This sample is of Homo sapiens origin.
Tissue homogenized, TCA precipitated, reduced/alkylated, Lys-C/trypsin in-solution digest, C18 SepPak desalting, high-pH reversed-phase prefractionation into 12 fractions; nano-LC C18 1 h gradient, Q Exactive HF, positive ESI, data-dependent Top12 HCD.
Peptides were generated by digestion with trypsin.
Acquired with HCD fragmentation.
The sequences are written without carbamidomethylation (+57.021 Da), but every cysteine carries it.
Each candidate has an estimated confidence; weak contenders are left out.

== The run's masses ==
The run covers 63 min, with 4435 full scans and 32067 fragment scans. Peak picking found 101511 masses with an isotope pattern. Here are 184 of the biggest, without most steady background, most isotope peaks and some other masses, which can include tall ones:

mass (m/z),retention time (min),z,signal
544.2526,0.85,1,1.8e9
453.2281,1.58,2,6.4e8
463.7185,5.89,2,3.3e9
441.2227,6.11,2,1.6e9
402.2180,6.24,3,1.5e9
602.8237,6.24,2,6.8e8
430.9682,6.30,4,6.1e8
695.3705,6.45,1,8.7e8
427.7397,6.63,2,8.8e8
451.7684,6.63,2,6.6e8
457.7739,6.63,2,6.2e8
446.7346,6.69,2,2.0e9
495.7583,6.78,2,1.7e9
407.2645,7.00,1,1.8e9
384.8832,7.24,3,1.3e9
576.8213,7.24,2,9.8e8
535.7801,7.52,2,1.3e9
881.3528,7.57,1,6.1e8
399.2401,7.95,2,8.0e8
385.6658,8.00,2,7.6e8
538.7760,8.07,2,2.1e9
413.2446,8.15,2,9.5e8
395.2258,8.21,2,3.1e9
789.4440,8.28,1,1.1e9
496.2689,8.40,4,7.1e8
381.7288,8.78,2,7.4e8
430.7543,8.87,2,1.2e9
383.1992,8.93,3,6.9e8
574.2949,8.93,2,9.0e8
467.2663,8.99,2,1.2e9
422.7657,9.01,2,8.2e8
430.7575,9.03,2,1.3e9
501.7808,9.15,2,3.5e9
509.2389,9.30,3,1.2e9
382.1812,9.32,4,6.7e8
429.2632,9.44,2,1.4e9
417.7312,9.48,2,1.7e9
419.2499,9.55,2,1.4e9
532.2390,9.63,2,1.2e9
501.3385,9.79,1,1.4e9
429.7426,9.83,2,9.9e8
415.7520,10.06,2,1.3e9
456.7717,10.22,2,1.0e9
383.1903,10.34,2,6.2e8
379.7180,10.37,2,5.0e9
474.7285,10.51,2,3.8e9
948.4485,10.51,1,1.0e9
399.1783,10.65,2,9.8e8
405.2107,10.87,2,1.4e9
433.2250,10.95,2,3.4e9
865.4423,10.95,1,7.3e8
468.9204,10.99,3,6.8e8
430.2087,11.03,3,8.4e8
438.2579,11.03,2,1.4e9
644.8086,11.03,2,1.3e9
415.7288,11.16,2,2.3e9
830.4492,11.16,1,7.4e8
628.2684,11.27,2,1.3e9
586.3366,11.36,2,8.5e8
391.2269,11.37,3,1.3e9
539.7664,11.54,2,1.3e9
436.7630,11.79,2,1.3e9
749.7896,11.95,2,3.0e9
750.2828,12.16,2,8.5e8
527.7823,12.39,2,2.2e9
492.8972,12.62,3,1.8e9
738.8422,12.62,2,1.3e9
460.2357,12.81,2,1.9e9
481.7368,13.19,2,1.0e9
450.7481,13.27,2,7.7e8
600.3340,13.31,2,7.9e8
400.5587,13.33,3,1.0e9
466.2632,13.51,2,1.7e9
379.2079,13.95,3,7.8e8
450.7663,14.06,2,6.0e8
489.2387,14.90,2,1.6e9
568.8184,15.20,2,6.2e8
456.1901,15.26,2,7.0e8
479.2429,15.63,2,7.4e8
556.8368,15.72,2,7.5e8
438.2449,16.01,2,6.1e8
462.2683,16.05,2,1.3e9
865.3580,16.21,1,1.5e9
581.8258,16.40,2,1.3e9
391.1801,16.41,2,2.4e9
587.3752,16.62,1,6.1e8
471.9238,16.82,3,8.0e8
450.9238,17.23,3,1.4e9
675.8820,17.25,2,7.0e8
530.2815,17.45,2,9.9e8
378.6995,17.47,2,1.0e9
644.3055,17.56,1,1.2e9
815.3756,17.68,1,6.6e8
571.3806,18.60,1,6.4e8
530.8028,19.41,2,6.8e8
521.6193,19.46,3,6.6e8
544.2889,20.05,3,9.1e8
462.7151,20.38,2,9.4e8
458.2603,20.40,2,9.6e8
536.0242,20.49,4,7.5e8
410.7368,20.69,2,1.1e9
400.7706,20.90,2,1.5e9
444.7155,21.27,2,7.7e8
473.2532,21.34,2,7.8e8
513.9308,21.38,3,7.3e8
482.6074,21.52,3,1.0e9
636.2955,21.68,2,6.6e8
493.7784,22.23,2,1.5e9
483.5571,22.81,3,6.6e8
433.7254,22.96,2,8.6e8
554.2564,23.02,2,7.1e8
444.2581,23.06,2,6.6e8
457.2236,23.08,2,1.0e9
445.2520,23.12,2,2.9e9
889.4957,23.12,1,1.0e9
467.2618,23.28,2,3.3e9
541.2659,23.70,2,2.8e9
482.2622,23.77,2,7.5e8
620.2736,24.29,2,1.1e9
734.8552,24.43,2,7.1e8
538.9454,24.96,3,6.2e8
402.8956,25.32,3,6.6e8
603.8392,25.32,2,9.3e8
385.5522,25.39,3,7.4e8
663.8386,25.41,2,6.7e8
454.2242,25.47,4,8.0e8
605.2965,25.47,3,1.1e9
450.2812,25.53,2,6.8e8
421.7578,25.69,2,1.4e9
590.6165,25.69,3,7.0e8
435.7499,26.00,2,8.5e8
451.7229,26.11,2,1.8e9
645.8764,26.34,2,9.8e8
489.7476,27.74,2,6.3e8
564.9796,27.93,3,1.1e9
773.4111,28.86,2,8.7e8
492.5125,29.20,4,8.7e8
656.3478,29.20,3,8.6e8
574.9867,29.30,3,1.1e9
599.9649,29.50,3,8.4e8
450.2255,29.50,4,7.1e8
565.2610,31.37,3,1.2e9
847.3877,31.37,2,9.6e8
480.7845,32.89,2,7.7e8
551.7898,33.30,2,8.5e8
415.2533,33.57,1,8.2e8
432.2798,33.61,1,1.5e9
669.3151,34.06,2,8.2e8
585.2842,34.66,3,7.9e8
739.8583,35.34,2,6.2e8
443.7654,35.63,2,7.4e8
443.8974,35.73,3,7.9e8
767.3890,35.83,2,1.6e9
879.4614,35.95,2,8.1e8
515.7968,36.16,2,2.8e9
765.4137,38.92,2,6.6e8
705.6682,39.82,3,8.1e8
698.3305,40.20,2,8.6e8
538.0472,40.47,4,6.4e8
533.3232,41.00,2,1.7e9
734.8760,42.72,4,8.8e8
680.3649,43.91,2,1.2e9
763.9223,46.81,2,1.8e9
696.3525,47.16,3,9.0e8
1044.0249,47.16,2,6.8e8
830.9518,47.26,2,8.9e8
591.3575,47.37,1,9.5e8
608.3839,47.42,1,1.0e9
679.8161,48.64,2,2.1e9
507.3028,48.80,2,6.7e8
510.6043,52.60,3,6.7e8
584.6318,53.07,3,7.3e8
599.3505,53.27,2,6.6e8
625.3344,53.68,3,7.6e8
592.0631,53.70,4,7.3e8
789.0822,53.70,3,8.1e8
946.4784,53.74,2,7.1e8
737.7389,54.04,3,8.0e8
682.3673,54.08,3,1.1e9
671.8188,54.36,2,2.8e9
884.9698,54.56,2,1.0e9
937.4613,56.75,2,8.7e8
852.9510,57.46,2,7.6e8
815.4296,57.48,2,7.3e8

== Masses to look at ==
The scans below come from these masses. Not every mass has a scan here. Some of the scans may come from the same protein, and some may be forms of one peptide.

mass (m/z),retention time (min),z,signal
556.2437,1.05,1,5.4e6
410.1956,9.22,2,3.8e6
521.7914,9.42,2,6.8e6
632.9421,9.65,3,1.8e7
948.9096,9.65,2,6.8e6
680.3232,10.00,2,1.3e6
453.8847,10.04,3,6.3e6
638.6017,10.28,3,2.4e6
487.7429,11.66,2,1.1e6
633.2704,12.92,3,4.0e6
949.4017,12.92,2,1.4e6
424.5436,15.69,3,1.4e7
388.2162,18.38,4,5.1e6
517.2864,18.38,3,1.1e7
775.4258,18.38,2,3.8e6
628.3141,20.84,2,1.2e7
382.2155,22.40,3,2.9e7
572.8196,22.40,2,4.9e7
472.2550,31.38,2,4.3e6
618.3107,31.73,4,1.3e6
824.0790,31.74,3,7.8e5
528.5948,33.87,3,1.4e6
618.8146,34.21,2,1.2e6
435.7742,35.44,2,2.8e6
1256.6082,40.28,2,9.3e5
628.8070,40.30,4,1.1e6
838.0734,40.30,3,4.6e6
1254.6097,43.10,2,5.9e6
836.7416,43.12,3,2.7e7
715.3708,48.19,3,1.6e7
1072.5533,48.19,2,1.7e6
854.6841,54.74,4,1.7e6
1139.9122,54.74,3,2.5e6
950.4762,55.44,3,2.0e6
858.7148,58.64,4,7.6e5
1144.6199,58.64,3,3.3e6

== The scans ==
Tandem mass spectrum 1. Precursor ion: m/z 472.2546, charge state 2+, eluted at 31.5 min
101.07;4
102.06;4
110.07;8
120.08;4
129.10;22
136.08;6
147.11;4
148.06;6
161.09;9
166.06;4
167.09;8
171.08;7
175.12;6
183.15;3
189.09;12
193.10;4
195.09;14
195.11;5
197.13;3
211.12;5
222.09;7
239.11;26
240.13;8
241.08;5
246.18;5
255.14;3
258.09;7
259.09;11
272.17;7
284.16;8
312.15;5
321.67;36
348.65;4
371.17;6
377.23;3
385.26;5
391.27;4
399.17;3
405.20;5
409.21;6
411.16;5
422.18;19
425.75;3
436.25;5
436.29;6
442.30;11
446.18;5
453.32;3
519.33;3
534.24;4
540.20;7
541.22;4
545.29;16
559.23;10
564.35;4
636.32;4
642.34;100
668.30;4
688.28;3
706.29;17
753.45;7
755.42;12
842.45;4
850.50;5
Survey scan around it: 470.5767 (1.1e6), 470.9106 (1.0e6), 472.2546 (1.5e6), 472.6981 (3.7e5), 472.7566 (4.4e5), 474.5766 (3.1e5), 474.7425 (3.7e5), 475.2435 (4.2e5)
Best match: TSLPCIPR
Match probability: 99%
Protein: cGMP-inhibited 3',5'-cyclic phosphodiesterase 3A (PDE3A, Q14432)
Peaks accounted for:
a2 161.09
b2-18 171.08
y1 175.12
b2 189.09
y2-17 255.14
int. PC 258.09
y2 272.17
b3-18 284.16
y5^2 321.67
int. LPC 371.17
y3 385.26
y4 545.29
y5 642.34
y6 755.42
y7 842.45
Likely interfering peptide: KPPLQPPVDPVVK/3 at m/z 471.95, with y1 147.11, y2 246.18, b4 436.29, y4 442.30, b5 564.35, y7 753.45, y8 850.50

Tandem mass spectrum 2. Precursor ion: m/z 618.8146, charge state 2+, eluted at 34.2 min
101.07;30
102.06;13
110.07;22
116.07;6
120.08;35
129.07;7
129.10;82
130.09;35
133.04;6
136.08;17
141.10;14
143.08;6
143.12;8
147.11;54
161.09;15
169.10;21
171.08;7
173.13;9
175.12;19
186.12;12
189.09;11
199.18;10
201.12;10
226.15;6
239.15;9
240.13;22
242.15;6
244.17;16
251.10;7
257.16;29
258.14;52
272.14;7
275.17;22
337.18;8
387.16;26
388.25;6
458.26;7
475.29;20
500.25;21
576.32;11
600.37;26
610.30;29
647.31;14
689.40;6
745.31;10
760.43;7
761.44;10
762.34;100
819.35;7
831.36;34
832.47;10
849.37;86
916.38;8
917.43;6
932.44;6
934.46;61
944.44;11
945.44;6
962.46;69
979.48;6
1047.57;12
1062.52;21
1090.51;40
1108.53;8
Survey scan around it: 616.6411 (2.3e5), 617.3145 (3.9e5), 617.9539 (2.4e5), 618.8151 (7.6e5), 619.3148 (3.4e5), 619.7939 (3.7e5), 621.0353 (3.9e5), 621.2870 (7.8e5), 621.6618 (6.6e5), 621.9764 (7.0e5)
Best match: RN(+0.98)DIFDSLQK
Match probability: 90%
Protein: Exopolyphosphatase PRUNE1 (PRUNE1, Q86TP1)
Peaks accounted for:
imm(Q) 101.07
imm(F) 120.08
y1-18 129.10
y1-17 130.09
y1 147.11
int. SL-28 173.13
int. SL 201.12
int. LQ 242.15
y2-18 257.16
y2-17 258.14
b2 272.14
y2 275.17
b3 387.16
y3 388.25
y4-17 458.26
y4 475.29
b4 500.25
prec-17^2 610.30
b5 647.31
b6-17 745.31
b6 762.34
b7-18 831.36
b7 849.37
a8 934.46
b8-18 944.44
b8-17 945.44
b8 962.46
a9 1062.52
b9 1090.51

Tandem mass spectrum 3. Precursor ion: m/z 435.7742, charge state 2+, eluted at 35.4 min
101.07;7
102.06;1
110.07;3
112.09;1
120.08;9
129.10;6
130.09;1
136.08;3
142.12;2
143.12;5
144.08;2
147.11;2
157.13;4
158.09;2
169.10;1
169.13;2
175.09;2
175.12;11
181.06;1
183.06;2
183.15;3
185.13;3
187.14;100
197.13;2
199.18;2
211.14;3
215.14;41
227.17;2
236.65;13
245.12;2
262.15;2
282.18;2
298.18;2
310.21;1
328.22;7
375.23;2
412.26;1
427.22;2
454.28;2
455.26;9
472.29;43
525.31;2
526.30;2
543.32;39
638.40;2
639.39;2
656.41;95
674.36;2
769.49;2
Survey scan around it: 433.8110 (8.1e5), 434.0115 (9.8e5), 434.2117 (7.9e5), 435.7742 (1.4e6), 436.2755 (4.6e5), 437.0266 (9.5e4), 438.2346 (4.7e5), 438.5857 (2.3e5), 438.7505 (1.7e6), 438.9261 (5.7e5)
Best match: TLLAPLSR
Match probability: 99%
Protein: Iron-sulfur cluster co-chaperone protein HscB (HSCB, Q8IWL3)
Peaks accounted for:
imm(R-17) 112.09
int. LA-28 157.13
y1-17 158.09
int. AP 169.10
y1 175.12
int. PL-28 183.15
int. LA 185.13
a2 187.14
b2-18 197.13
int. LL-28 199.18
int. PL 211.14
b2 215.14
int. LL 227.17
y4^2 236.65
y2-17 245.12
y2 262.15
int. LAP 282.18
int. PLS 298.18
b3-18 310.21
b3 328.22
y3 375.23
y4-18 454.28
y4-17 455.26
y4 472.29
y5-18 525.31
y5-17 526.30
y5 543.32
y6-18 638.40
y6-17 639.39
y6 656.41
y7 769.49

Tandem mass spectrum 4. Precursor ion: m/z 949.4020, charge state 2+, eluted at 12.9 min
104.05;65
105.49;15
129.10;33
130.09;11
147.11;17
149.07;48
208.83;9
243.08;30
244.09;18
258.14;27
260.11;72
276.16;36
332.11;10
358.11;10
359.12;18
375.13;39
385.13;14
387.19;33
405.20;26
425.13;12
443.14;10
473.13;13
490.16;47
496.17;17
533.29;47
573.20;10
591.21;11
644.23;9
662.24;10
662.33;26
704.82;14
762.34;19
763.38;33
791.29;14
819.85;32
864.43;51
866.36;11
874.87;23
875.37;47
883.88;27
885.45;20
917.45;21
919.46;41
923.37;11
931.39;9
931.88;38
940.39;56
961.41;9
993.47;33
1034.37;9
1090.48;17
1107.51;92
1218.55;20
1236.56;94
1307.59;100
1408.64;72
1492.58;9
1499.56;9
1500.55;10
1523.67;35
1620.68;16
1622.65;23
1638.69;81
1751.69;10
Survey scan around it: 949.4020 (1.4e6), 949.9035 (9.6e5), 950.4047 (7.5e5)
Best match: MQN(+0.98)DTAENETTEKEEK
Match probability: 99%
Protein: Caldesmon (CALD1, Q05682)
Peaks accounted for:
imm(M) 104.05
y1-18 129.10
y1-17 130.09
y1 147.11
b2-17 243.08
int. QN(+0.98) 244.09
y2-18 258.14
b2 260.11
y2 276.16
int. N(+0.98)DT 332.11
b3-17 358.11
int. QN(+0.98)D 359.12
b3 375.13
y3-18 387.19
y3 405.20
b4-17 473.13
b4 490.16
y4 533.29
b5-18 573.20
b5 591.21
b6-18 644.23
b6 662.24
y5 662.33
y12^2 704.82
y13^2 762.34
y6 763.38
b7 791.29
y14^2 819.85
y7 864.43
y15-18^2 874.87
y15-17^2 875.37
y15^2 883.88
prec-18^2 940.39
y8 993.47
b9 1034.37
y9-17 1090.48
y9 1107.51
y10-18 1218.55
y10 1236.56
y11 1307.59
y12 1408.64
y13 1523.67
y14-18 1620.68
b14 1622.65
y14 1638.69
b15 1751.69

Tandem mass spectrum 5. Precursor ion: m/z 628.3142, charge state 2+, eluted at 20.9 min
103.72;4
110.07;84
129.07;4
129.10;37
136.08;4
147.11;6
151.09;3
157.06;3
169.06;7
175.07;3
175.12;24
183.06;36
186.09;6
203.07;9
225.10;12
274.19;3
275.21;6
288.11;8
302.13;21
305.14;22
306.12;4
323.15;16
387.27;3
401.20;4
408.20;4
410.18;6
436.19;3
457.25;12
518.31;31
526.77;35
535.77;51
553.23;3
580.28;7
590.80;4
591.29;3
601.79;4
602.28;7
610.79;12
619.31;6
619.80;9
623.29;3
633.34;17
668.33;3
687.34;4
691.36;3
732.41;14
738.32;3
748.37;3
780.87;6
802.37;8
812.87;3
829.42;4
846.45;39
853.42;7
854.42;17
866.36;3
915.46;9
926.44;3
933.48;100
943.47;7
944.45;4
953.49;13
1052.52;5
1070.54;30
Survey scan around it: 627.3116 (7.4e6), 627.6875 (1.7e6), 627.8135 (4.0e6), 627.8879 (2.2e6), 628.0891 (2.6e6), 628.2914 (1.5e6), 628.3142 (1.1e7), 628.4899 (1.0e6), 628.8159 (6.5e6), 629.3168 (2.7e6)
Best match: GQHSNVDMLVR
Match probability: 99%
Protein: 4'-phosphopantetheine phosphatase (PANK4, Q9NVE7)
Peaks accounted for:
imm(H) 110.07
b2-17 169.06
y1 175.12
b2 186.09
int. HS 225.10
y2 274.19
b3-18 305.14
b3-17 306.12
b3 323.15
y3 387.27
b4 410.18
y4 518.31
y9-18^2 526.77
y9^2 535.77
y10-18^2 590.80
y10-17^2 591.29
prec-18^2 619.31
prec-17^2 619.80
b6 623.29
y5 633.34
y6 732.41
b7 738.32
y7-17 829.42
y7 846.45
y8 933.48
y9-18 1052.52
y9 1070.54

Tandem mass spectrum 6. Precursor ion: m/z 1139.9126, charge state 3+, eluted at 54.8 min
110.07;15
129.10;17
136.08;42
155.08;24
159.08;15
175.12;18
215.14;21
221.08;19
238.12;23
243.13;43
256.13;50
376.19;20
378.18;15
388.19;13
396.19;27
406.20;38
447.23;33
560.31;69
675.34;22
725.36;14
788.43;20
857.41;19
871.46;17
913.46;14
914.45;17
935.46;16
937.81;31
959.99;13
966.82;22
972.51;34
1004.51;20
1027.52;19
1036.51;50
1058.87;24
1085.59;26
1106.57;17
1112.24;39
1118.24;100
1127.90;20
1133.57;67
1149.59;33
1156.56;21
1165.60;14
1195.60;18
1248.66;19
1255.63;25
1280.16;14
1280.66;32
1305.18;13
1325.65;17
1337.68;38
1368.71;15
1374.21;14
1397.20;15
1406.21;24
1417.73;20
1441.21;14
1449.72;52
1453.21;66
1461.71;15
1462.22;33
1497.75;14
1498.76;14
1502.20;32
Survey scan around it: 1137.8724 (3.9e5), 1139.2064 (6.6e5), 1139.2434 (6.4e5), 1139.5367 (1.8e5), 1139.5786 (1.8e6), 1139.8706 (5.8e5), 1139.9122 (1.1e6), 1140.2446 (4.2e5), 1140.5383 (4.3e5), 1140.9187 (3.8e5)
Best match: ELYLSHNGIEVIEGLENNNKLTM(+15.99)LDIASNR isolated at M+2
Match probability: 75%
Competing matches: ELYLSHNGIEVIEGLENNN(+0.98)KLTM(+15.99)LDIASNR isolated at M+1 - 10%; ELYLSHNGIEVIEGLENN(+0.98)NKLTM(+15.99)LDIASNR isolated at M+1 - 5%; ELYLSHNGIEVIEGLEN(+0.98)NNKLTM(+15.99)LDIASNR isolated at M+1 - 5%
Either deamidation, or the instrument picked a heavier isotope.
Protein: Protein phosphatase 1 regulatory subunit 7 (PPP1R7, Q15435)
Peaks accounted for, taking the likeliest candidate:
imm(H) 110.07
imm(Y) 136.08
int. AS 159.08
y1 175.12
a2 215.14
b2 243.13
y3 376.19
b3-18 388.19
b3 406.20
y4 447.23
y5 560.31
y6 675.34
b6-18 725.36
y7 788.43
b7 857.41
y8-64 871.46
y8 935.46
y17^2 959.99
y9-64 972.51
b9 1027.52
y9 1036.51
y10-64 1085.59
prec-17^3 1133.57
y10 1149.59
b10 1156.56
b11 1255.63
y23^2 1280.16
y23^2 M+1 1280.66
b12 1368.71
y25-17^2 1397.20
b13 1497.75
b13 M+1 1498.76

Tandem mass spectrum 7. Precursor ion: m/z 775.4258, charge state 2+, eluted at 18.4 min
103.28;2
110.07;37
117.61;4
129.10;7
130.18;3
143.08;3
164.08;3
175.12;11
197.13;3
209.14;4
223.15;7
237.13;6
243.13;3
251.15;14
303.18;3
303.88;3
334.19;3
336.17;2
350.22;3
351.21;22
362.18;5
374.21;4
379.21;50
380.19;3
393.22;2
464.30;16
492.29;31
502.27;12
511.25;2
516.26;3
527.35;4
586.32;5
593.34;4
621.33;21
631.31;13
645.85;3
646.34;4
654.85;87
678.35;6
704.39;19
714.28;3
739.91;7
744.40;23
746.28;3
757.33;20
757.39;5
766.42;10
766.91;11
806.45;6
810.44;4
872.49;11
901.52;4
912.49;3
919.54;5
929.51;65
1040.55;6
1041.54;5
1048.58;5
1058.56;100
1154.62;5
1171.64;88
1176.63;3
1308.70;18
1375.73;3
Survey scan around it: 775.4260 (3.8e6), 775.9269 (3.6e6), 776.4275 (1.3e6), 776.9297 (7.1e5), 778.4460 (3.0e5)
Best match: AAVHLEGKIEQAQR
Match probability: 99%
Protein: Vinculin (VCL, P18206)
Peaks accounted for:
imm(H) 110.07
b2 143.08
y1 175.12
int. VH-28 209.14
int. HL-28 223.15
int. VH 237.13
int. LE 243.13
int. HL 251.15
y2 303.18
int. VHL 350.22
a4 351.21
int. HLE-18 362.18
y3 374.21
b4 379.21
int. HLE 380.19
a5 464.30
b5 492.29
y4 502.27
y10^2 586.32
a6 593.34
b6 621.33
y5 631.31
y11-18^2 645.85
y11-17^2 646.34
y11^2 654.85
b7 678.35
y12^2 704.39
y13^2 739.91
y6 744.40
prec-18^2 766.42
prec-17^2 766.91
b8 806.45
y7 872.49
b9-18 901.52
y8-17 912.49
b9 919.54
y8 929.51
y9-18 1040.55
y9-17 1041.54
b10 1048.58
y9 1058.56
y10-17 1154.62
y10 1171.64
b11 1176.63
y11 1308.70
b13 1375.73

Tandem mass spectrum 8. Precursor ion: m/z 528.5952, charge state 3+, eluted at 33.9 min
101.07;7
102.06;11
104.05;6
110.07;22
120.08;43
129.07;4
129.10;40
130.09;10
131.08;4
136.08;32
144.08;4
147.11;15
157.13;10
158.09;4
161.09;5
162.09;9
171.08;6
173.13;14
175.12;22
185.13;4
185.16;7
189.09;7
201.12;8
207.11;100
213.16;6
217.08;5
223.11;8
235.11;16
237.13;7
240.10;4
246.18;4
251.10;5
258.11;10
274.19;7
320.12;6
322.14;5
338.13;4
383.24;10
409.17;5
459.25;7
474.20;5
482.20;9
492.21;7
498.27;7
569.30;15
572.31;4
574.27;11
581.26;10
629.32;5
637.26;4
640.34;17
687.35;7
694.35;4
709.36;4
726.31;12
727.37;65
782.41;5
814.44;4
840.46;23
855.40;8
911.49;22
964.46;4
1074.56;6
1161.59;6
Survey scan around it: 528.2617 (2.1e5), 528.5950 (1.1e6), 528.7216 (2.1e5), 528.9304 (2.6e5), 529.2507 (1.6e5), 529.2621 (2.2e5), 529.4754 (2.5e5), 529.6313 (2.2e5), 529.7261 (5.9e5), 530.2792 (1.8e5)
Best match: SFTSSYAISAAN(+0.98)HVK
Match probability: 99%
Protein: cGMP-inhibited 3',5'-cyclic phosphodiesterase 3A (PDE3A, Q14432)
Peaks accounted for:
imm(H) 110.07
imm(F) 120.08
y1-18 129.10
y1-17 130.09
imm(Y) 136.08
y1 147.11
int. AI-28 157.13
int. TS-28 161.09
int. TS-18 171.08
int. IS-28 173.13
int. AI 185.13
int. TS 189.09
int. IS 201.12
a2 207.11
int. SY-28 223.11
b2 235.11
int. HV 237.13
y2 246.18
int. SY 251.10
int. AAN(+0.98) 258.11
int. SSY-18 320.12
int. SYA 322.14
int. SSY 338.13
y3 383.24
int. SSYA 409.17
b5-18 492.21
y4 498.27
y5 569.30
y6 640.34
y7-18 709.36
b7-18 726.31
y7 727.37
y8 840.46
y9 911.49
y10 1074.56
y11 1161.59

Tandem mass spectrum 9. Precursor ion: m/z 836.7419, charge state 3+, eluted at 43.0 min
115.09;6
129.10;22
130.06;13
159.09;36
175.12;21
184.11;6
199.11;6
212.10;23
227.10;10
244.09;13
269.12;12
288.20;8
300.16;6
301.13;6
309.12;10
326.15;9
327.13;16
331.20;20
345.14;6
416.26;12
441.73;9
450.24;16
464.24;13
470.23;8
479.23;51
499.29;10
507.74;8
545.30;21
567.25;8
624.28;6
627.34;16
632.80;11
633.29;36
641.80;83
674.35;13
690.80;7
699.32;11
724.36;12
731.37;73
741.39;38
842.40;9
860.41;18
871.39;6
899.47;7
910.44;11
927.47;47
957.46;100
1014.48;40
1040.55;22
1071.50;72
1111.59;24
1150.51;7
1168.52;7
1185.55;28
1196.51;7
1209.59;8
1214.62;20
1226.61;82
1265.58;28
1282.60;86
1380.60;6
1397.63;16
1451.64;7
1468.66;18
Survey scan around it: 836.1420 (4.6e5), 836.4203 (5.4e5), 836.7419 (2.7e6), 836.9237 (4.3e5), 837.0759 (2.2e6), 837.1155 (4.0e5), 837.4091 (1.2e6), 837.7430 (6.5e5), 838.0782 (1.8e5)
Best match: KIDAAQNWLADPNGGPEGEEQIR
Match probability: 99%
Protein: Vinculin (VCL, P18206)
Peaks accounted for:
imm(W) 159.09
y1 175.12
int. PN-28 184.11
int. PE-28 199.11
int. PN 212.10
int. PE 227.10
int. PNG 269.12
y2 288.20
int. IDA 300.16
int. NW 301.13
int. PNGG 326.15
int. DPN 327.13
y3 416.26
b8^2 464.24
y8-18^2 470.23
y8^2 479.23
b5 499.29
y9^2 507.74
y4 545.30
b6 627.34
y12-18^2 632.80
y12-17^2 633.29
y12^2 641.80
y5 674.35
y13-17^2 690.80
y13^2 699.32
b7-17 724.36
y6 731.37
b7 741.39
y7-18 842.40
y7 860.41
a8 899.47
b8-17 910.44
b8 927.47
y8 957.46
y9 1014.48
b9 1040.55
y10 1071.50
b10 1111.59
y11-17 1168.52
y11 1185.55
b11-17 1209.59
b11 1226.61
y12-17 1265.58
y12 1282.60
y13-17 1380.60
y13 1397.63
y14-17 1451.64
y14 1468.66

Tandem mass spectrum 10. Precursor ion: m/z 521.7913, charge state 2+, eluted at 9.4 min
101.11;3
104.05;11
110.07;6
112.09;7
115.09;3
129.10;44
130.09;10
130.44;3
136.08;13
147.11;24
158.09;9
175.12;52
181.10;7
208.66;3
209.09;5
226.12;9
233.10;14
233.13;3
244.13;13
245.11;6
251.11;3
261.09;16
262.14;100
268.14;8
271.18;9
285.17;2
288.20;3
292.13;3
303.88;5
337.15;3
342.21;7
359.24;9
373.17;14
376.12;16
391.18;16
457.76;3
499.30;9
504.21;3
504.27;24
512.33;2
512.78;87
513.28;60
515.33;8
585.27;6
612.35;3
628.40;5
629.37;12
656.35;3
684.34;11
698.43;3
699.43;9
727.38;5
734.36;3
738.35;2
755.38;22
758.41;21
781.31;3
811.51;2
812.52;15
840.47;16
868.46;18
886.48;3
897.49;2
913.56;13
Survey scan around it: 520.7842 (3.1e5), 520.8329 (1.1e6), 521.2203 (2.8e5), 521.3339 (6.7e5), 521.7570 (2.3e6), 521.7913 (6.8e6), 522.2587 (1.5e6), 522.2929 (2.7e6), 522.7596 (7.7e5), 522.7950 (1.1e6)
Best match: QRENGVALR
Match probability: 99%
Protein: 4'-phosphopantetheine phosphatase (PANK4, Q9NVE7)
Peaks accounted for:
imm(R-17) 112.09
y1-17 158.09
y1 175.12
b2-17 268.14
y2-17 271.18
b2 285.17
y2 288.20
y3-17 342.21
y3 359.24
y8^2 457.76
prec-18^2 512.78
prec-17^2 513.28
y5 515.33
b5 585.27
y6-17 612.35
y6 629.37
a6 656.35
b6 684.34
a7 727.38
b7-17 738.35
b7 755.38
y7 758.41
a8 840.47
b8 868.46
y8-17 897.49

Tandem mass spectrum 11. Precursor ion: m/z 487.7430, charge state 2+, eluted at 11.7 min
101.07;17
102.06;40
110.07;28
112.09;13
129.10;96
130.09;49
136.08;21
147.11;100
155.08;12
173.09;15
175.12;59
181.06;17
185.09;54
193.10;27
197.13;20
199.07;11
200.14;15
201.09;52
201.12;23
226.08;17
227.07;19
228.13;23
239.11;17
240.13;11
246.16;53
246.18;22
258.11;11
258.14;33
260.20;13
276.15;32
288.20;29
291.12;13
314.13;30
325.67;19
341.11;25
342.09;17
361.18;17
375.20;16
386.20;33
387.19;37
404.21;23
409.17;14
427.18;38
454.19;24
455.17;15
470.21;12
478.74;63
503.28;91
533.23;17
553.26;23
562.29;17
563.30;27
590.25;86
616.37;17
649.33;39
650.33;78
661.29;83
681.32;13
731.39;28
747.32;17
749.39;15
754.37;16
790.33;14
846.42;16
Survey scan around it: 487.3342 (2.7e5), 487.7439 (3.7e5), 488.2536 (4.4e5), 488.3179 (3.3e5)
Best match: QDDIVQEK
Match probability: 99%
Protein: OTU domain-containing protein 7B (OTUD7B, Q6GQQ9)
Peaks accounted for:
a1 101.07
imm(E) 102.06
y1-18 129.10
y1-17 130.09
y1 147.11
b2-18 226.08
b2-17 227.07
y2-18 258.14
y2 276.15
b3-18 341.11
b3-17 342.09
y3-18 386.20
y3-17 387.19
y3 404.21
b4-18 454.19
b4-17 455.17
prec-18^2 478.74
y4 503.28
b5-18 553.26
y5 616.37
b6-18 681.32
y6 731.39
y7 846.42

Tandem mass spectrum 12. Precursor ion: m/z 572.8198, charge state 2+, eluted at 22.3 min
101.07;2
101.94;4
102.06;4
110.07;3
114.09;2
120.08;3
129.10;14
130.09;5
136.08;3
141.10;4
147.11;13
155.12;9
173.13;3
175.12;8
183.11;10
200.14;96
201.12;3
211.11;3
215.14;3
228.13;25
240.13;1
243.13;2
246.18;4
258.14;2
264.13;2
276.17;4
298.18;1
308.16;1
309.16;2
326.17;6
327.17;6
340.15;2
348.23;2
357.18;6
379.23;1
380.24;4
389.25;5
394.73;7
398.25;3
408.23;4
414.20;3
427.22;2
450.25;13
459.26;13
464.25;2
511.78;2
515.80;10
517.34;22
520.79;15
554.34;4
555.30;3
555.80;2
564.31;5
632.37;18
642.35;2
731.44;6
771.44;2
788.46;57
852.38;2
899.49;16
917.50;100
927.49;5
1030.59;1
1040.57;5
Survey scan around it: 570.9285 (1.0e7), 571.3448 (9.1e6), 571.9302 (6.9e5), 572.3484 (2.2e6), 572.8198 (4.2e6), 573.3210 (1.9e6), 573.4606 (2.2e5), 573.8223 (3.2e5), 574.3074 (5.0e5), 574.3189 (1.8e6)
Best match: NIEGVDKLTR
Match probability: 99%
Protein: Protein phosphatase 1 regulatory subunit 7 (PPP1R7, Q15435)
Peaks accounted for:
imm(E) 102.06
y1 175.12
a2 200.14
b2-17 211.11
int. LT 215.14
b2 228.13
int. IE 243.13
y2 276.17
b3-17 340.15
b3 357.18
y3 389.25
y7^2 394.73
b4 414.20
y8-18^2 450.25
y8^2 459.26
y9^2 515.80
y4 517.34
prec-17^2 564.31
y5 632.37
y6 731.44
y7-17 771.44
y7 788.46
y8-18 899.49
y8 917.50
y9 1030.59

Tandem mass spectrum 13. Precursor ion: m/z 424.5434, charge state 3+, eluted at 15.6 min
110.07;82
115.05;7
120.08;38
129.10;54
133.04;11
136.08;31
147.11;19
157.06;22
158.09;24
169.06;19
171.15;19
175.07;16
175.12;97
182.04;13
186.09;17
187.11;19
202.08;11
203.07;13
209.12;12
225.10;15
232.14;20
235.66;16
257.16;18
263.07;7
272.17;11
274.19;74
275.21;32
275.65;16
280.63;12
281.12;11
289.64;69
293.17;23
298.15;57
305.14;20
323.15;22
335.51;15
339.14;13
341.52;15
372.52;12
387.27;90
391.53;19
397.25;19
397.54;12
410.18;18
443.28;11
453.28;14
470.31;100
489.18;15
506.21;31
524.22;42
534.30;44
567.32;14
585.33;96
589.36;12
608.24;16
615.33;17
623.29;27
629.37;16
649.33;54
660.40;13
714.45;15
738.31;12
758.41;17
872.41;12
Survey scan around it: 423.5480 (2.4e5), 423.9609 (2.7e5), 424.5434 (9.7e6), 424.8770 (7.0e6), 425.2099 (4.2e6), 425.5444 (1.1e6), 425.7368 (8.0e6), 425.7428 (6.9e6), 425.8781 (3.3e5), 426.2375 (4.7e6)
Against scan 5, the neutral mass is about 15.99 Da heavier. The peaks in common include scan 5's b2, b3, b4, b6, b7, y1, y2 and y3. Shifted by that mass: scan 5's y4 to 534.30, y5 to 649.33.
Best match: GQHSNVDM(+15.99)LVR
Match probability: 99%
Protein: 4'-phosphopantetheine phosphatase (PANK4, Q9NVE7)
Peaks accounted for:
imm(H) 110.07
a2 158.09
b2-17 169.06
y1 175.12
b2 186.09
y2-17 257.16
y2 274.19
b3-18 305.14
b3 323.15
int. HSN 339.14
y3 387.27
b4 410.18
y4-64 470.31
b5-18 506.21
b5 524.22
y4 534.30
y5-64 585.33
b6 623.29
y5 649.33
b7 738.31

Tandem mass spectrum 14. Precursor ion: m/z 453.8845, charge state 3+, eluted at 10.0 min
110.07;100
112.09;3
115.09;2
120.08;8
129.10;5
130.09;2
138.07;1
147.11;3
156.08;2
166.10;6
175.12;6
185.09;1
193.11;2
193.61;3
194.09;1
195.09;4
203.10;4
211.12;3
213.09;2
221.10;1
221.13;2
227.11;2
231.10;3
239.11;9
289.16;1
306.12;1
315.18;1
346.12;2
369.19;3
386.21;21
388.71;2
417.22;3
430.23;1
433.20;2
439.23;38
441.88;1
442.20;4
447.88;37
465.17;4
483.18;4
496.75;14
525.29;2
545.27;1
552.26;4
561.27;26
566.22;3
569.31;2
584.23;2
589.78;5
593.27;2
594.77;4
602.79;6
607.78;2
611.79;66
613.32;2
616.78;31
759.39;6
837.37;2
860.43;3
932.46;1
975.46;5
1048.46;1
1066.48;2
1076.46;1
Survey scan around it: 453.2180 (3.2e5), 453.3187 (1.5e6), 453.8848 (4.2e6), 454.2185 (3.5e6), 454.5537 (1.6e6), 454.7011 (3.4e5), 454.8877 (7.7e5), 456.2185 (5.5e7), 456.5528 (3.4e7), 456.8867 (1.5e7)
Best match: HTEN(+0.98)TFSRPGGR
Match probability: 99%
Protein: Caldesmon (CALD1, Q05682)
Peaks accounted for:
imm(H) 110.07
imm(R-17) 112.09
imm(F) 120.08
y1 175.12
y4^2 193.61
int. TE-28 203.10
a2 211.12
int. TE-18 213.09
b2-18 221.10
int. TE 231.10
b2 239.11
y3 289.16
y6^2 315.18
int. TEN(+0.98) 346.12
y4-17 369.19
y4 386.21
y7^2 388.71
y8-18^2 430.23
y8^2 439.23
prec-18^3 447.88
b4-18 465.17
b4 483.18
y9^2 496.75
y5-17 525.29
y10-18^2 552.26
y10^2 561.27
b5-18 566.22
b5 584.23
b11^2 593.27
y11-18^2 602.79
y11^2 611.79
y7-17 759.39
y8-17 860.43
y9-17 975.46

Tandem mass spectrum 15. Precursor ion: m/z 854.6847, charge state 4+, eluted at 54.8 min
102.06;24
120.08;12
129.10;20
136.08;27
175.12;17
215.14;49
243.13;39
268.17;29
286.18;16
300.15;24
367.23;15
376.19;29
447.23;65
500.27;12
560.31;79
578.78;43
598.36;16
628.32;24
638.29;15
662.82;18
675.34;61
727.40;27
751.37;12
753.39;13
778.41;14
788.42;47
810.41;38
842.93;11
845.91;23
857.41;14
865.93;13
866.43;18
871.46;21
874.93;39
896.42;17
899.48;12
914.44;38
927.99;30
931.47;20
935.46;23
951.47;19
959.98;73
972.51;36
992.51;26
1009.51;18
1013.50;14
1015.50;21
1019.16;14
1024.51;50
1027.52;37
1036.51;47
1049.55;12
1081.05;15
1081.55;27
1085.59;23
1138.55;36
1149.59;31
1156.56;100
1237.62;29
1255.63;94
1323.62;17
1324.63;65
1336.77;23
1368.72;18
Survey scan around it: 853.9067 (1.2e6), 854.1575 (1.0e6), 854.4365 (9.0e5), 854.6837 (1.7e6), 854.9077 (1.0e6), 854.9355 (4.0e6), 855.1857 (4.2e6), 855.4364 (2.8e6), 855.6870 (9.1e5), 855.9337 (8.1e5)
Best match: ELYLSHNGIEVIEGLENNNKLTM(+15.99)LDIASNR
Match probability: 99%
Protein: Protein phosphatase 1 regulatory subunit 7 (PPP1R7, Q15435)
Peaks accounted for:
a1 102.06
imm(Y) 136.08
y1 175.12
a2 215.14
b2 243.13
int. GIE 300.15
y3 376.19
y4 447.23
y5 560.31
b10^2 578.78
b11^2 628.32
y6 675.34
y13^2 753.39
y14-64^2 778.41
y7 788.42
y14^2 810.41
y15-64^2 842.93
b7 857.41
y15-18^2 865.93
y15-17^2 866.43
y8-64 871.46
y15^2 874.93
b8-18 896.42
y16-64^2 899.48
b8 914.44
y17-64^2 927.99
y16^2 931.47
y8 935.46
y17-17^2 951.47
y17^2 959.98
y9-64 972.51
y18-64^2 992.51
b9-18 1009.51
y18-18^2 1015.50
y18^2 1024.51
b9 1027.52
y9 1036.51
y19^2 1081.05
y19^2 M+1 1081.55
y10-64 1085.59
b10-18 1138.55
y10 1149.59
b10 1156.56
b11-18 1237.62
b11 1255.63
b12 1368.72

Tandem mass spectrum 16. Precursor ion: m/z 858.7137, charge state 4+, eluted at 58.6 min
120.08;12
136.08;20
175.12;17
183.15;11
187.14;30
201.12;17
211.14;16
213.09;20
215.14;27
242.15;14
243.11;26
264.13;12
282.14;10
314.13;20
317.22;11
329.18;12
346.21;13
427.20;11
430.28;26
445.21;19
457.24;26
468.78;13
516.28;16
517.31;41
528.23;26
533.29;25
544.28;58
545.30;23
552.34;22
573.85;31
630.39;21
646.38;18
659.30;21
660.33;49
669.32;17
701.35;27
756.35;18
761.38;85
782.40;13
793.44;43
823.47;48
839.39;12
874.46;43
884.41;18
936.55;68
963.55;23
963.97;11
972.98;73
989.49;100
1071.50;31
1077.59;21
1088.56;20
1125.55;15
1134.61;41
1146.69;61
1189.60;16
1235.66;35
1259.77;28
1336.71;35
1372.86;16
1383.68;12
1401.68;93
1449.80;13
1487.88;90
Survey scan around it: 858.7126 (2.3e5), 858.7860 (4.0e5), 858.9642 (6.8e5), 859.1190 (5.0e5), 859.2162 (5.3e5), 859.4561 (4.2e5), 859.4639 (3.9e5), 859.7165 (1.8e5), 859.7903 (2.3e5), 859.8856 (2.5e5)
Best match: LERPLVDLPLLLDPPSYVPDTVDLTDDALAR
Match probability: 99%
Protein: 4'-phosphopantetheine phosphatase (PANK4, Q9NVE7)
Peaks accounted for:
imm(Y) 136.08
y1 175.12
int. PL-28 183.15
int. TV 201.12
int. PL 211.14
int. DP 213.09
a2 215.14
int. PPS-18 264.13
int. PPS 282.14
int. PDT 314.13
b6-17^2 346.21
y4 430.28
int. PPSY 445.21
b8^2 468.78
b9^2 517.31
int. PDTVD 528.23
int. PPSYV 544.28
y5 545.30
int. PLLLD 552.34
b10^2 573.85
b11^2 630.39
int. PSYVPD 659.30
y6 660.33
y13^2 701.35
y7 761.38
b7 823.47
y8 874.46
b8 936.55
y18-18^2 963.97
y18^2 972.98
y9 989.49
y10 1088.56
b10 1146.69
y11 1189.60
b11 1259.77
b12 1372.86
y13-18 1383.68
y13 1401.68
b13 1487.88

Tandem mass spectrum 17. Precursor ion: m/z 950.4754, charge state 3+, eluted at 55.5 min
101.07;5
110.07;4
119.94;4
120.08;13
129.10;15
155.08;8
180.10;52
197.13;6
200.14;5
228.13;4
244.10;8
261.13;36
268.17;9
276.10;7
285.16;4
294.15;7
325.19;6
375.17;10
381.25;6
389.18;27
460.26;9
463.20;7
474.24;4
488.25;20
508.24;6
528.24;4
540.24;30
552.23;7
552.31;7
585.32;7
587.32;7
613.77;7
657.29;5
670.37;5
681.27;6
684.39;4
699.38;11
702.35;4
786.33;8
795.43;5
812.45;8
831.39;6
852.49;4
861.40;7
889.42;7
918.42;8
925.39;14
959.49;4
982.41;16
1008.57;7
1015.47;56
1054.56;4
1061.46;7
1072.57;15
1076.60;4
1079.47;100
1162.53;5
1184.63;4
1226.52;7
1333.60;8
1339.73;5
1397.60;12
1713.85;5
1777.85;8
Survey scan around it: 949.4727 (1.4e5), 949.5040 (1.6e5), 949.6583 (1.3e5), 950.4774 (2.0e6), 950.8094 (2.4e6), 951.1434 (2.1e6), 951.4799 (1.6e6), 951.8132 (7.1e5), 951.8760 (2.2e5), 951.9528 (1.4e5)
Best match: IM(+15.99)QVVDEKLPGLLGNFPGPFEEEM(+15.99)K
Match probability: 99%
Protein: Acid ceramidase (ASAH1, Q13510)
Peaks accounted for:
imm(Q) 101.07
imm(F) 120.08
y1-18 129.10
int. PG 155.08
b2-64 197.13
int. QV-28 200.14
int. QV 228.13
b2 261.13
int. LPG 268.17
int. M(+15.99)Q 276.10
int. LGN 285.16
y2 294.15
b3-64 325.19
int. M(+15.99)QV 375.17
int. LPGL 381.25
b3 389.18
a4 460.26
y7^2 463.20
int. M(+15.99)QVV 474.24
b4 488.25
y9-64^2 508.24
int. PGPFE 528.24
y9^2 540.24
y4 552.23
int. PGLLGN 552.31
b5 587.32
y10^2 613.77
int. PGPFEE 657.29
b12^2 670.37
y5 681.27
b6 702.35
b7 831.39
y7-64 861.40
y16^2 889.42
y8-64 918.42
y7 925.39
b8 959.49
y8 982.41
b9-64 1008.57
y9-64 1015.47
b9-18 1054.56
y9-18 1061.46
b9 1072.57
y9 1079.47
y10-64 1162.53
y12-64 1333.60
b12 1339.73
y12 1397.60
y16-64 1713.85
y16 1777.85

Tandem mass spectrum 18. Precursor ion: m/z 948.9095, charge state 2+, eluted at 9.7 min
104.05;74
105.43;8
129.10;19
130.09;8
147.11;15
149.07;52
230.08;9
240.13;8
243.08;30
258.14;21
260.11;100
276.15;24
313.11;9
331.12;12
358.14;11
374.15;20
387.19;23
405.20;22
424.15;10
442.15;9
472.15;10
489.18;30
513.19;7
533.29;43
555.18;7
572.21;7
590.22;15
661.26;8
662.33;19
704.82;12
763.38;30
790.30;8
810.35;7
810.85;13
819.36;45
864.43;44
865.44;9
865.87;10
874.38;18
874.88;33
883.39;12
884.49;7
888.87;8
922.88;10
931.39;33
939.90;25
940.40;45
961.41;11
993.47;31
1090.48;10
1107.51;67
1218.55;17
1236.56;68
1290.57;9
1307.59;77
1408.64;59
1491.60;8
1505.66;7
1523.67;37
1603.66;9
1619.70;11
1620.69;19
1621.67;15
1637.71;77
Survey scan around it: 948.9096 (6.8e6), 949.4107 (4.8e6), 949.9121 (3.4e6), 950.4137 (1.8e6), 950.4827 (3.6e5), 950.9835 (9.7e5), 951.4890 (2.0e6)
Against scan 4, this peptide measures about 0.99 Da lighter. The peaks in common include that scan's y7, y8, y9, y10, y11, y12, y12^2 and y13. Moved by the same mass: scan 4's b3 to 374.15, b4 to 489.18, b5 to 590.22, b6 to 661.26, b7 to 790.30.
Best match: MQNDTAENETTEKEEK
Match probability: 99%
Protein: Caldesmon (CALD1, Q05682)
Peaks accounted for:
imm(M) 104.05
y1-18 129.10
y1-17 130.09
y1 147.11
int. ND 230.08
b2-17 243.08
y2-18 258.14
b2 260.11
y2 276.15
int. NDT-18 313.11
int. NDT 331.12
int. QND 358.14
b3 374.15
y3-18 387.19
y3 405.20
b4-17 472.15
b4 489.18
y4 533.29
b5-18 572.21
b5 590.22
b6 661.26
y5 662.33
y12^2 704.82
y6 763.38
b7 790.30
y14-18^2 810.35
y14-17^2 810.85
y14^2 819.36
y7 864.43
y15-18^2 874.38
y15-17^2 874.88
y15^2 883.39
prec-18^2 939.90
prec-17^2 940.40
y8 993.47
y9 1107.51
y10-18 1218.55
y10 1236.56
y11-17 1290.57
y11 1307.59
y12 1408.64
y13-18 1505.66
y13 1523.67
b14-18 1603.66
y14-18 1619.70
y14-17 1620.69
b14 1621.67
y14 1637.71

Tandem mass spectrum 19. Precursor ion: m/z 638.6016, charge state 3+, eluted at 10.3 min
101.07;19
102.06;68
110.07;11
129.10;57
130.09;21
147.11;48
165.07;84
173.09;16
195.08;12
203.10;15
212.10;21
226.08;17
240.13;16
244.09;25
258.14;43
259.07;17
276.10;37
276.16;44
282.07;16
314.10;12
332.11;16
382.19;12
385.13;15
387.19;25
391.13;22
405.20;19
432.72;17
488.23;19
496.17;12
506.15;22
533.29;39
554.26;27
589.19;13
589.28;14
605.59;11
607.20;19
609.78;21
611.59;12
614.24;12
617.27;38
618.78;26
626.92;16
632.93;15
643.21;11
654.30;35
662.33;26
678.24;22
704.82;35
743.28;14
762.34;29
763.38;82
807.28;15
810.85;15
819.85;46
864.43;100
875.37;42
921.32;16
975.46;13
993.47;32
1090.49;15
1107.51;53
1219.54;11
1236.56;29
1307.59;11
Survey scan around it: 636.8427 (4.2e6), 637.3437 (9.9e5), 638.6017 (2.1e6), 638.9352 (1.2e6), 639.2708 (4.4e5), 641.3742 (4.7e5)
Against scan 4, the neutral mass is about 15.99 Da heavier. Shared peaks include that scan's y7, y8, y9, y10, y11, y12^2, y13^2 and y14^2. Shifted by that mass: that scan's b2 to 276.10, b3 to 391.13, b4 to 506.15, b5 to 607.20, b6 to 678.24.
Best match: M(+15.99)QN(+0.98)DTAENETTEKEEK
Match probability: 99%
Protein: Caldesmon (CALD1, Q05682)
Peaks accounted for:
imm(Q) 101.07
imm(E) 102.06
y1-18 129.10
y1-17 130.09
y1 147.11
int. TA 173.09
y3^2 203.10
b2-64 212.10
int. QN(+0.98) 244.09
y2-18 258.14
b2-17 259.07
b2 276.10
y2 276.16
int. N(+0.98)DT-18 314.10
int. N(+0.98)DT 332.11
y6^2 382.19
y3-18 387.19
b3 391.13
y3 405.20
y7^2 432.72
y8-18^2 488.23
b4 506.15
y4 533.29
y9^2 554.26
b5-18 589.19
b5 607.20
y10-18^2 609.78
b6-64 614.24
prec-64^3 617.27
y10^2 618.78
prec-17^3 632.93
y11^2 654.30
y5 662.33
b6 678.24
y12^2 704.82
b7-64 743.28
y13^2 762.34
y6 763.38
b7 807.28
y14-18^2 810.85
y14^2 819.85
y7 864.43
y15-17^2 875.37
b8 921.32
y8-18 975.46
y8 993.47
y9-17 1090.49
y9 1107.51
y10-17 1219.54
y10 1236.56
y11 1307.59

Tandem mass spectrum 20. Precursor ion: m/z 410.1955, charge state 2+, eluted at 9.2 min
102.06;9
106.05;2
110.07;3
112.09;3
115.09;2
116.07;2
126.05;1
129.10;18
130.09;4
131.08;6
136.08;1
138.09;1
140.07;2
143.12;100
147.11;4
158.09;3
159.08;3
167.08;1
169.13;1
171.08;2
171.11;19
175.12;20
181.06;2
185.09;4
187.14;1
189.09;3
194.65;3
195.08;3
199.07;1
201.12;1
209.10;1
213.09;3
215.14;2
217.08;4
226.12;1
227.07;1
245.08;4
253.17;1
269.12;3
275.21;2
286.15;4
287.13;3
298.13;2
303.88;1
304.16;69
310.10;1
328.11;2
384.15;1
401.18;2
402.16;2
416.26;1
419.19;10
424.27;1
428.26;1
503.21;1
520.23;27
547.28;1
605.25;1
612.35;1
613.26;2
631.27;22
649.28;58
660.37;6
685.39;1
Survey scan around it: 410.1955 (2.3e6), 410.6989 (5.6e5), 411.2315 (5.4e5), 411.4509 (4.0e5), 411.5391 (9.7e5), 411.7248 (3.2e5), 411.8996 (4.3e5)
Best match: GLETDER
Match probability: 99%
Protein: Platelet-derived growth factor receptor beta (PDGFRB, P09619)
Peaks accounted for:
imm(E) 102.06
imm(R-17) 112.09
a2 143.12
y1-17 158.09
b2 171.11
y1 175.12
int. TD-28 189.09
int. TD-18 199.07
int. TD 217.08
int. DE-18 227.07
int. DE 245.08
y2-18 286.15
y2-17 287.13
y2 304.16
y3-18 401.18
y3-17 402.16
y3 419.19
y4-17 503.21
y4 520.23
y5-18 631.27
y5 649.28

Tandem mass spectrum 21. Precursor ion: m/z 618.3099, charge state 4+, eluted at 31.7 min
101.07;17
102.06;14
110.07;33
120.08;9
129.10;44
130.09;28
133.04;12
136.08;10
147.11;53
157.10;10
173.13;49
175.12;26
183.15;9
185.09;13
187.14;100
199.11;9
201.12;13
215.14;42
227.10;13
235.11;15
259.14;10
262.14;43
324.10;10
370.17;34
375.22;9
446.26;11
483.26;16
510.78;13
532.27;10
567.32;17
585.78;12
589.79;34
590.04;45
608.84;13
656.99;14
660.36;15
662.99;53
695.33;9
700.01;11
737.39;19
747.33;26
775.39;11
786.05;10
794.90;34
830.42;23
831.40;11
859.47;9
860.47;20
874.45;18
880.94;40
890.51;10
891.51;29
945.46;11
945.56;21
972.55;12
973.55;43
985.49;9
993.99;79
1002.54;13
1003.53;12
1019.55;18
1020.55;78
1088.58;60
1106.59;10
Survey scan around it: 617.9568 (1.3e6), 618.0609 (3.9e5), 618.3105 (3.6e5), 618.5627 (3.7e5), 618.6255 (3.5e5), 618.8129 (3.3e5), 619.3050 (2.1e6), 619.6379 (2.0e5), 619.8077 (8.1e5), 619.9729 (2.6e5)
Best match: IPSGQPETADVSREQVDKELDR isolated at M+1
Match probability: 98%
Protein: Exopolyphosphatase PRUNE1 (PRUNE1, Q86TP1)
Peaks accounted for:
imm(Q) 101.07
imm(E) 102.06
y1 175.12
a2 183.15
y6^3 259.14
int. PSGQ 370.17
b5 483.26
y4 532.27
y21^4 589.79
y21^4 M+1 590.04
y5 660.36
y17^3 662.99
y12^2 737.39
y6 775.39
y21^3 786.05
y13^2 794.90
y14^2 830.42
y15^2 880.94
y16^2 945.46
y8-17 985.49
y17^2 993.99

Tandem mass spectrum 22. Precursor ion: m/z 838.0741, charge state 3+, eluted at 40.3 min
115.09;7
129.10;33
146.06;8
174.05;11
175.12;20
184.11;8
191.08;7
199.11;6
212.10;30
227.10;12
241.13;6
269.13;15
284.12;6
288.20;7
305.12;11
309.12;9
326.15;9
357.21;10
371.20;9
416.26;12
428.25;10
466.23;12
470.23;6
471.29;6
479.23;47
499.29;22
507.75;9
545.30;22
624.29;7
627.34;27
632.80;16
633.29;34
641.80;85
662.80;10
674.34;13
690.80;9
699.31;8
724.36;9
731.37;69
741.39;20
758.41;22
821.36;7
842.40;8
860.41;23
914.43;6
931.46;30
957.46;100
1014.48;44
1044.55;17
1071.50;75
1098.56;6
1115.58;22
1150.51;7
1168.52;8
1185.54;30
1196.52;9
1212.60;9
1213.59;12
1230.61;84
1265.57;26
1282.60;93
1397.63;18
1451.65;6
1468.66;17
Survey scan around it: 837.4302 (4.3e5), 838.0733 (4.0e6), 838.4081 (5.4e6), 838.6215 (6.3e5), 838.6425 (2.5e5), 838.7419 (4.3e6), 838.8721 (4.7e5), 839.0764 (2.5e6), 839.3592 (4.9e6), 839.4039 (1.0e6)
Compared with scan 9, the neutral mass is about 4.00 Da heavier. The peaks in common include scan 9's y9^2, y10, y11, y12, y12^2, y13, y13^2 and y14. Moved by the same mass, divided by the ion's charge: that scan's b8 to 931.46, b8^2 to 466.23, b9 to 1044.55, b10 to 1115.58, b11 to 1230.61.
Best match: KIDAAQNW(+3.99)LADPNGGPEGEEQIR
Match probability: 90%
Protein: Vinculin (VCL, P18206)
Peaks accounted for:
y1 175.12
int. PN-28 184.11
int. PE-28 199.11
int. PN 212.10
int. PE 227.10
int. PNG 269.13
int. ADP 284.12
y2 288.20
int. NW(+3.99) 305.12
int. PNGG 326.15
b3 357.21
b7^2 371.20
y3 416.26
b4 428.25
b8^2 466.23
y8-18^2 470.23
a5 471.29
y8^2 479.23
b5 499.29
y9^2 507.75
y4 545.30
b6 627.34
y12-18^2 632.80
y12-17^2 633.29
y12^2 641.80
y5 674.34
y13-17^2 690.80
y13^2 699.31
b7-17 724.36
y6 731.37
b7 741.39
y7-18 842.40
y7 860.41
b8-17 914.43
b8 931.46
y8 957.46
y9 1014.48
b9 1044.55
y10 1071.50
b10-17 1098.56
b10 1115.58
y11-17 1168.52
y11 1185.54
b11-18 1212.60
b11-17 1213.59
b11 1230.61
y12-17 1265.57
y12 1282.60
y13 1397.63
y14-17 1451.65
y14 1468.66

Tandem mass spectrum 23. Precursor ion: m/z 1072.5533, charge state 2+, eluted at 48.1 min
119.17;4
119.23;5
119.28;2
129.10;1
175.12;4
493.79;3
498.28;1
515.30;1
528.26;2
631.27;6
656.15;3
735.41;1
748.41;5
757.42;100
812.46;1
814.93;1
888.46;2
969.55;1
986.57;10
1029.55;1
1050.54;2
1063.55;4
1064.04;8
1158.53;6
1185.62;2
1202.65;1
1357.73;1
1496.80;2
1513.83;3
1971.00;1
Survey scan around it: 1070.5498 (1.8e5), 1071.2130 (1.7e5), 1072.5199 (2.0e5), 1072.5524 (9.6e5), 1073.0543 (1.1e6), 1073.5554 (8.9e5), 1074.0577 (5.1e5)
Best match: (-17.03)-QKEFDPTITDASLSLPSRR
Match probability: 90%
Protein: Caldesmon (CALD1, Q05682)
Peaks accounted for:
y1 175.12
y9^2 493.79
y4-17 498.28
y4 515.30
int. PTITD 528.26
b5 631.27
y14-18^2 748.41
y14^2 757.42
y15^2 814.93
y16^2 888.46
y9-17 969.55
y9 986.57
prec-18^2 1063.55
prec-17^2 1064.04
b10 1158.53
y11-17 1185.62
y11 1202.65
y14-17 1496.80
y14 1513.83

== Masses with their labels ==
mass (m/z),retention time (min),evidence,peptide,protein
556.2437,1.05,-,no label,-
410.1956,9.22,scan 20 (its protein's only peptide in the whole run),GLETDER,PDGFRB (rests on one peptide)
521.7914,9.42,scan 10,QRENGVALR,PANK4
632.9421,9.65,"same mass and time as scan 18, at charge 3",MQNDTAENETTEKEEK,CALD1
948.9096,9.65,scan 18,MQNDTAENETTEKEEK,CALD1
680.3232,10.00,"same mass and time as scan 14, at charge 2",HTEN(+0.98)TFSRPGGR,CALD1
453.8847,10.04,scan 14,HTEN(+0.98)TFSRPGGR,CALD1
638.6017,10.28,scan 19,M(+15.99)QN(+0.98)DTAENETTEKEEK,CALD1
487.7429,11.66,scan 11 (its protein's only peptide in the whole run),QDDIVQEK,OTUD7B (rests on one peptide)
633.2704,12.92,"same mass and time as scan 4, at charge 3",MQN(+0.98)DTAENETTEKEEK,CALD1
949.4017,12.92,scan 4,MQN(+0.98)DTAENETTEKEEK,CALD1
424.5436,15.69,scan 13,GQHSNVDM(+15.99)LVR,PANK4
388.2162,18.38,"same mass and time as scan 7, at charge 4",AAVHLEGKIEQAQR,VCL
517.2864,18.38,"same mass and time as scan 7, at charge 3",AAVHLEGKIEQAQR,VCL
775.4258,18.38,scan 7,AAVHLEGKIEQAQR,VCL
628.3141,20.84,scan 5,GQHSNVDMLVR,PANK4
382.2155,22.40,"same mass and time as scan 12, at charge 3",NIEGVDKLTR,PPP1R7
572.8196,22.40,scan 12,NIEGVDKLTR,PPP1R7
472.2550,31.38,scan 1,TSLPCIPR,PDE3A
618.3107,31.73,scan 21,IPSGQPETADVSREQVDKELDR isolated at M+1,PRUNE1
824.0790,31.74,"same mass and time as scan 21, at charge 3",IPSGQPETADVSREQVDKELDR isolated at M+1,PRUNE1
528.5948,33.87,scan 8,SFTSSYAISAAN(+0.98)HVK,PDE3A
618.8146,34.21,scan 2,RN(+0.98)DIFDSLQK,PRUNE1
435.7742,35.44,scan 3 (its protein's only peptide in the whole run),TLLAPLSR,HSCB (rests on one peptide)
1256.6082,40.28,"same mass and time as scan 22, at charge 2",KIDAAQNW(+3.99)LADPNGGPEGEEQIR,VCL
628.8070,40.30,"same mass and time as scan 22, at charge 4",KIDAAQNW(+3.99)LADPNGGPEGEEQIR,VCL
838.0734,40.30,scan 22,KIDAAQNW(+3.99)LADPNGGPEGEEQIR,VCL
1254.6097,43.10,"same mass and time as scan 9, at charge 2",KIDAAQNWLADPNGGPEGEEQIR,VCL
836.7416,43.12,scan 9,KIDAAQNWLADPNGGPEGEEQIR,VCL
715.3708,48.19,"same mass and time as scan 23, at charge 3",(-17.03)-QKEFDPTITDASLSLPSRR,CALD1
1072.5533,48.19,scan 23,(-17.03)-QKEFDPTITDASLSLPSRR,CALD1
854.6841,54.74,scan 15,ELYLSHNGIEVIEGLENNNKLTM(+15.99)LDIASNR,PPP1R7
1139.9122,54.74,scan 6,ELYLSHNGIEVIEGLENNNKLTM(+15.99)LDIASNR isolated at M+2 (uncertain),PPP1R7
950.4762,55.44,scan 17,IM(+15.99)QVVDEKLPGLLGNFPGPFEEEM(+15.99)K,ASAH1
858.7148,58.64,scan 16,LERPLVDLPLLLDPPSYVPDTVDLTDDALAR,PANK4
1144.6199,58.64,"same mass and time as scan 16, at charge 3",LERPLVDLPLLLDPPSYVPDTVDLTDDALAR,PANK4

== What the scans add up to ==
- Scans 1 and 8: 2 peptides of cGMP-inhibited 3',5'-cyclic phosphodiesterase 3A (PDE3A, Q14432). These scans cover residues 311-318 and 492-506 of its 1141 residues.
- Scans 2 and 21: 2 peptides of Exopolyphosphatase PRUNE1 (PRUNE1, Q86TP1). These scans cover residues 211-220 and 368-389 of its 453 residues.
- Scans 4, 14, 18, 19 and 23: 3 peptides of Caldesmon (CALD1, Q05682). These scans cover residues 118-152 and 505-516 of its 793 residues.
- Scans 5, 10, 13 and 16: 3 peptides of 4'-phosphopantetheine phosphatase (PANK4, Q9NVE7). These scans cover residues 245-255, 415-445 and 528-536 of its 773 residues.
- Scans 6, 12 and 15: 2 peptides of Protein phosphatase 1 regulatory subunit 7 (PPP1R7, Q15435). These scans cover residues 156-165 and 256-285 of its 360 residues.
- Scans 7, 9 and 22: 2 peptides of Vinculin (VCL, P18206). These scans cover residues 387-409 and 489-502 of its 1134 residues.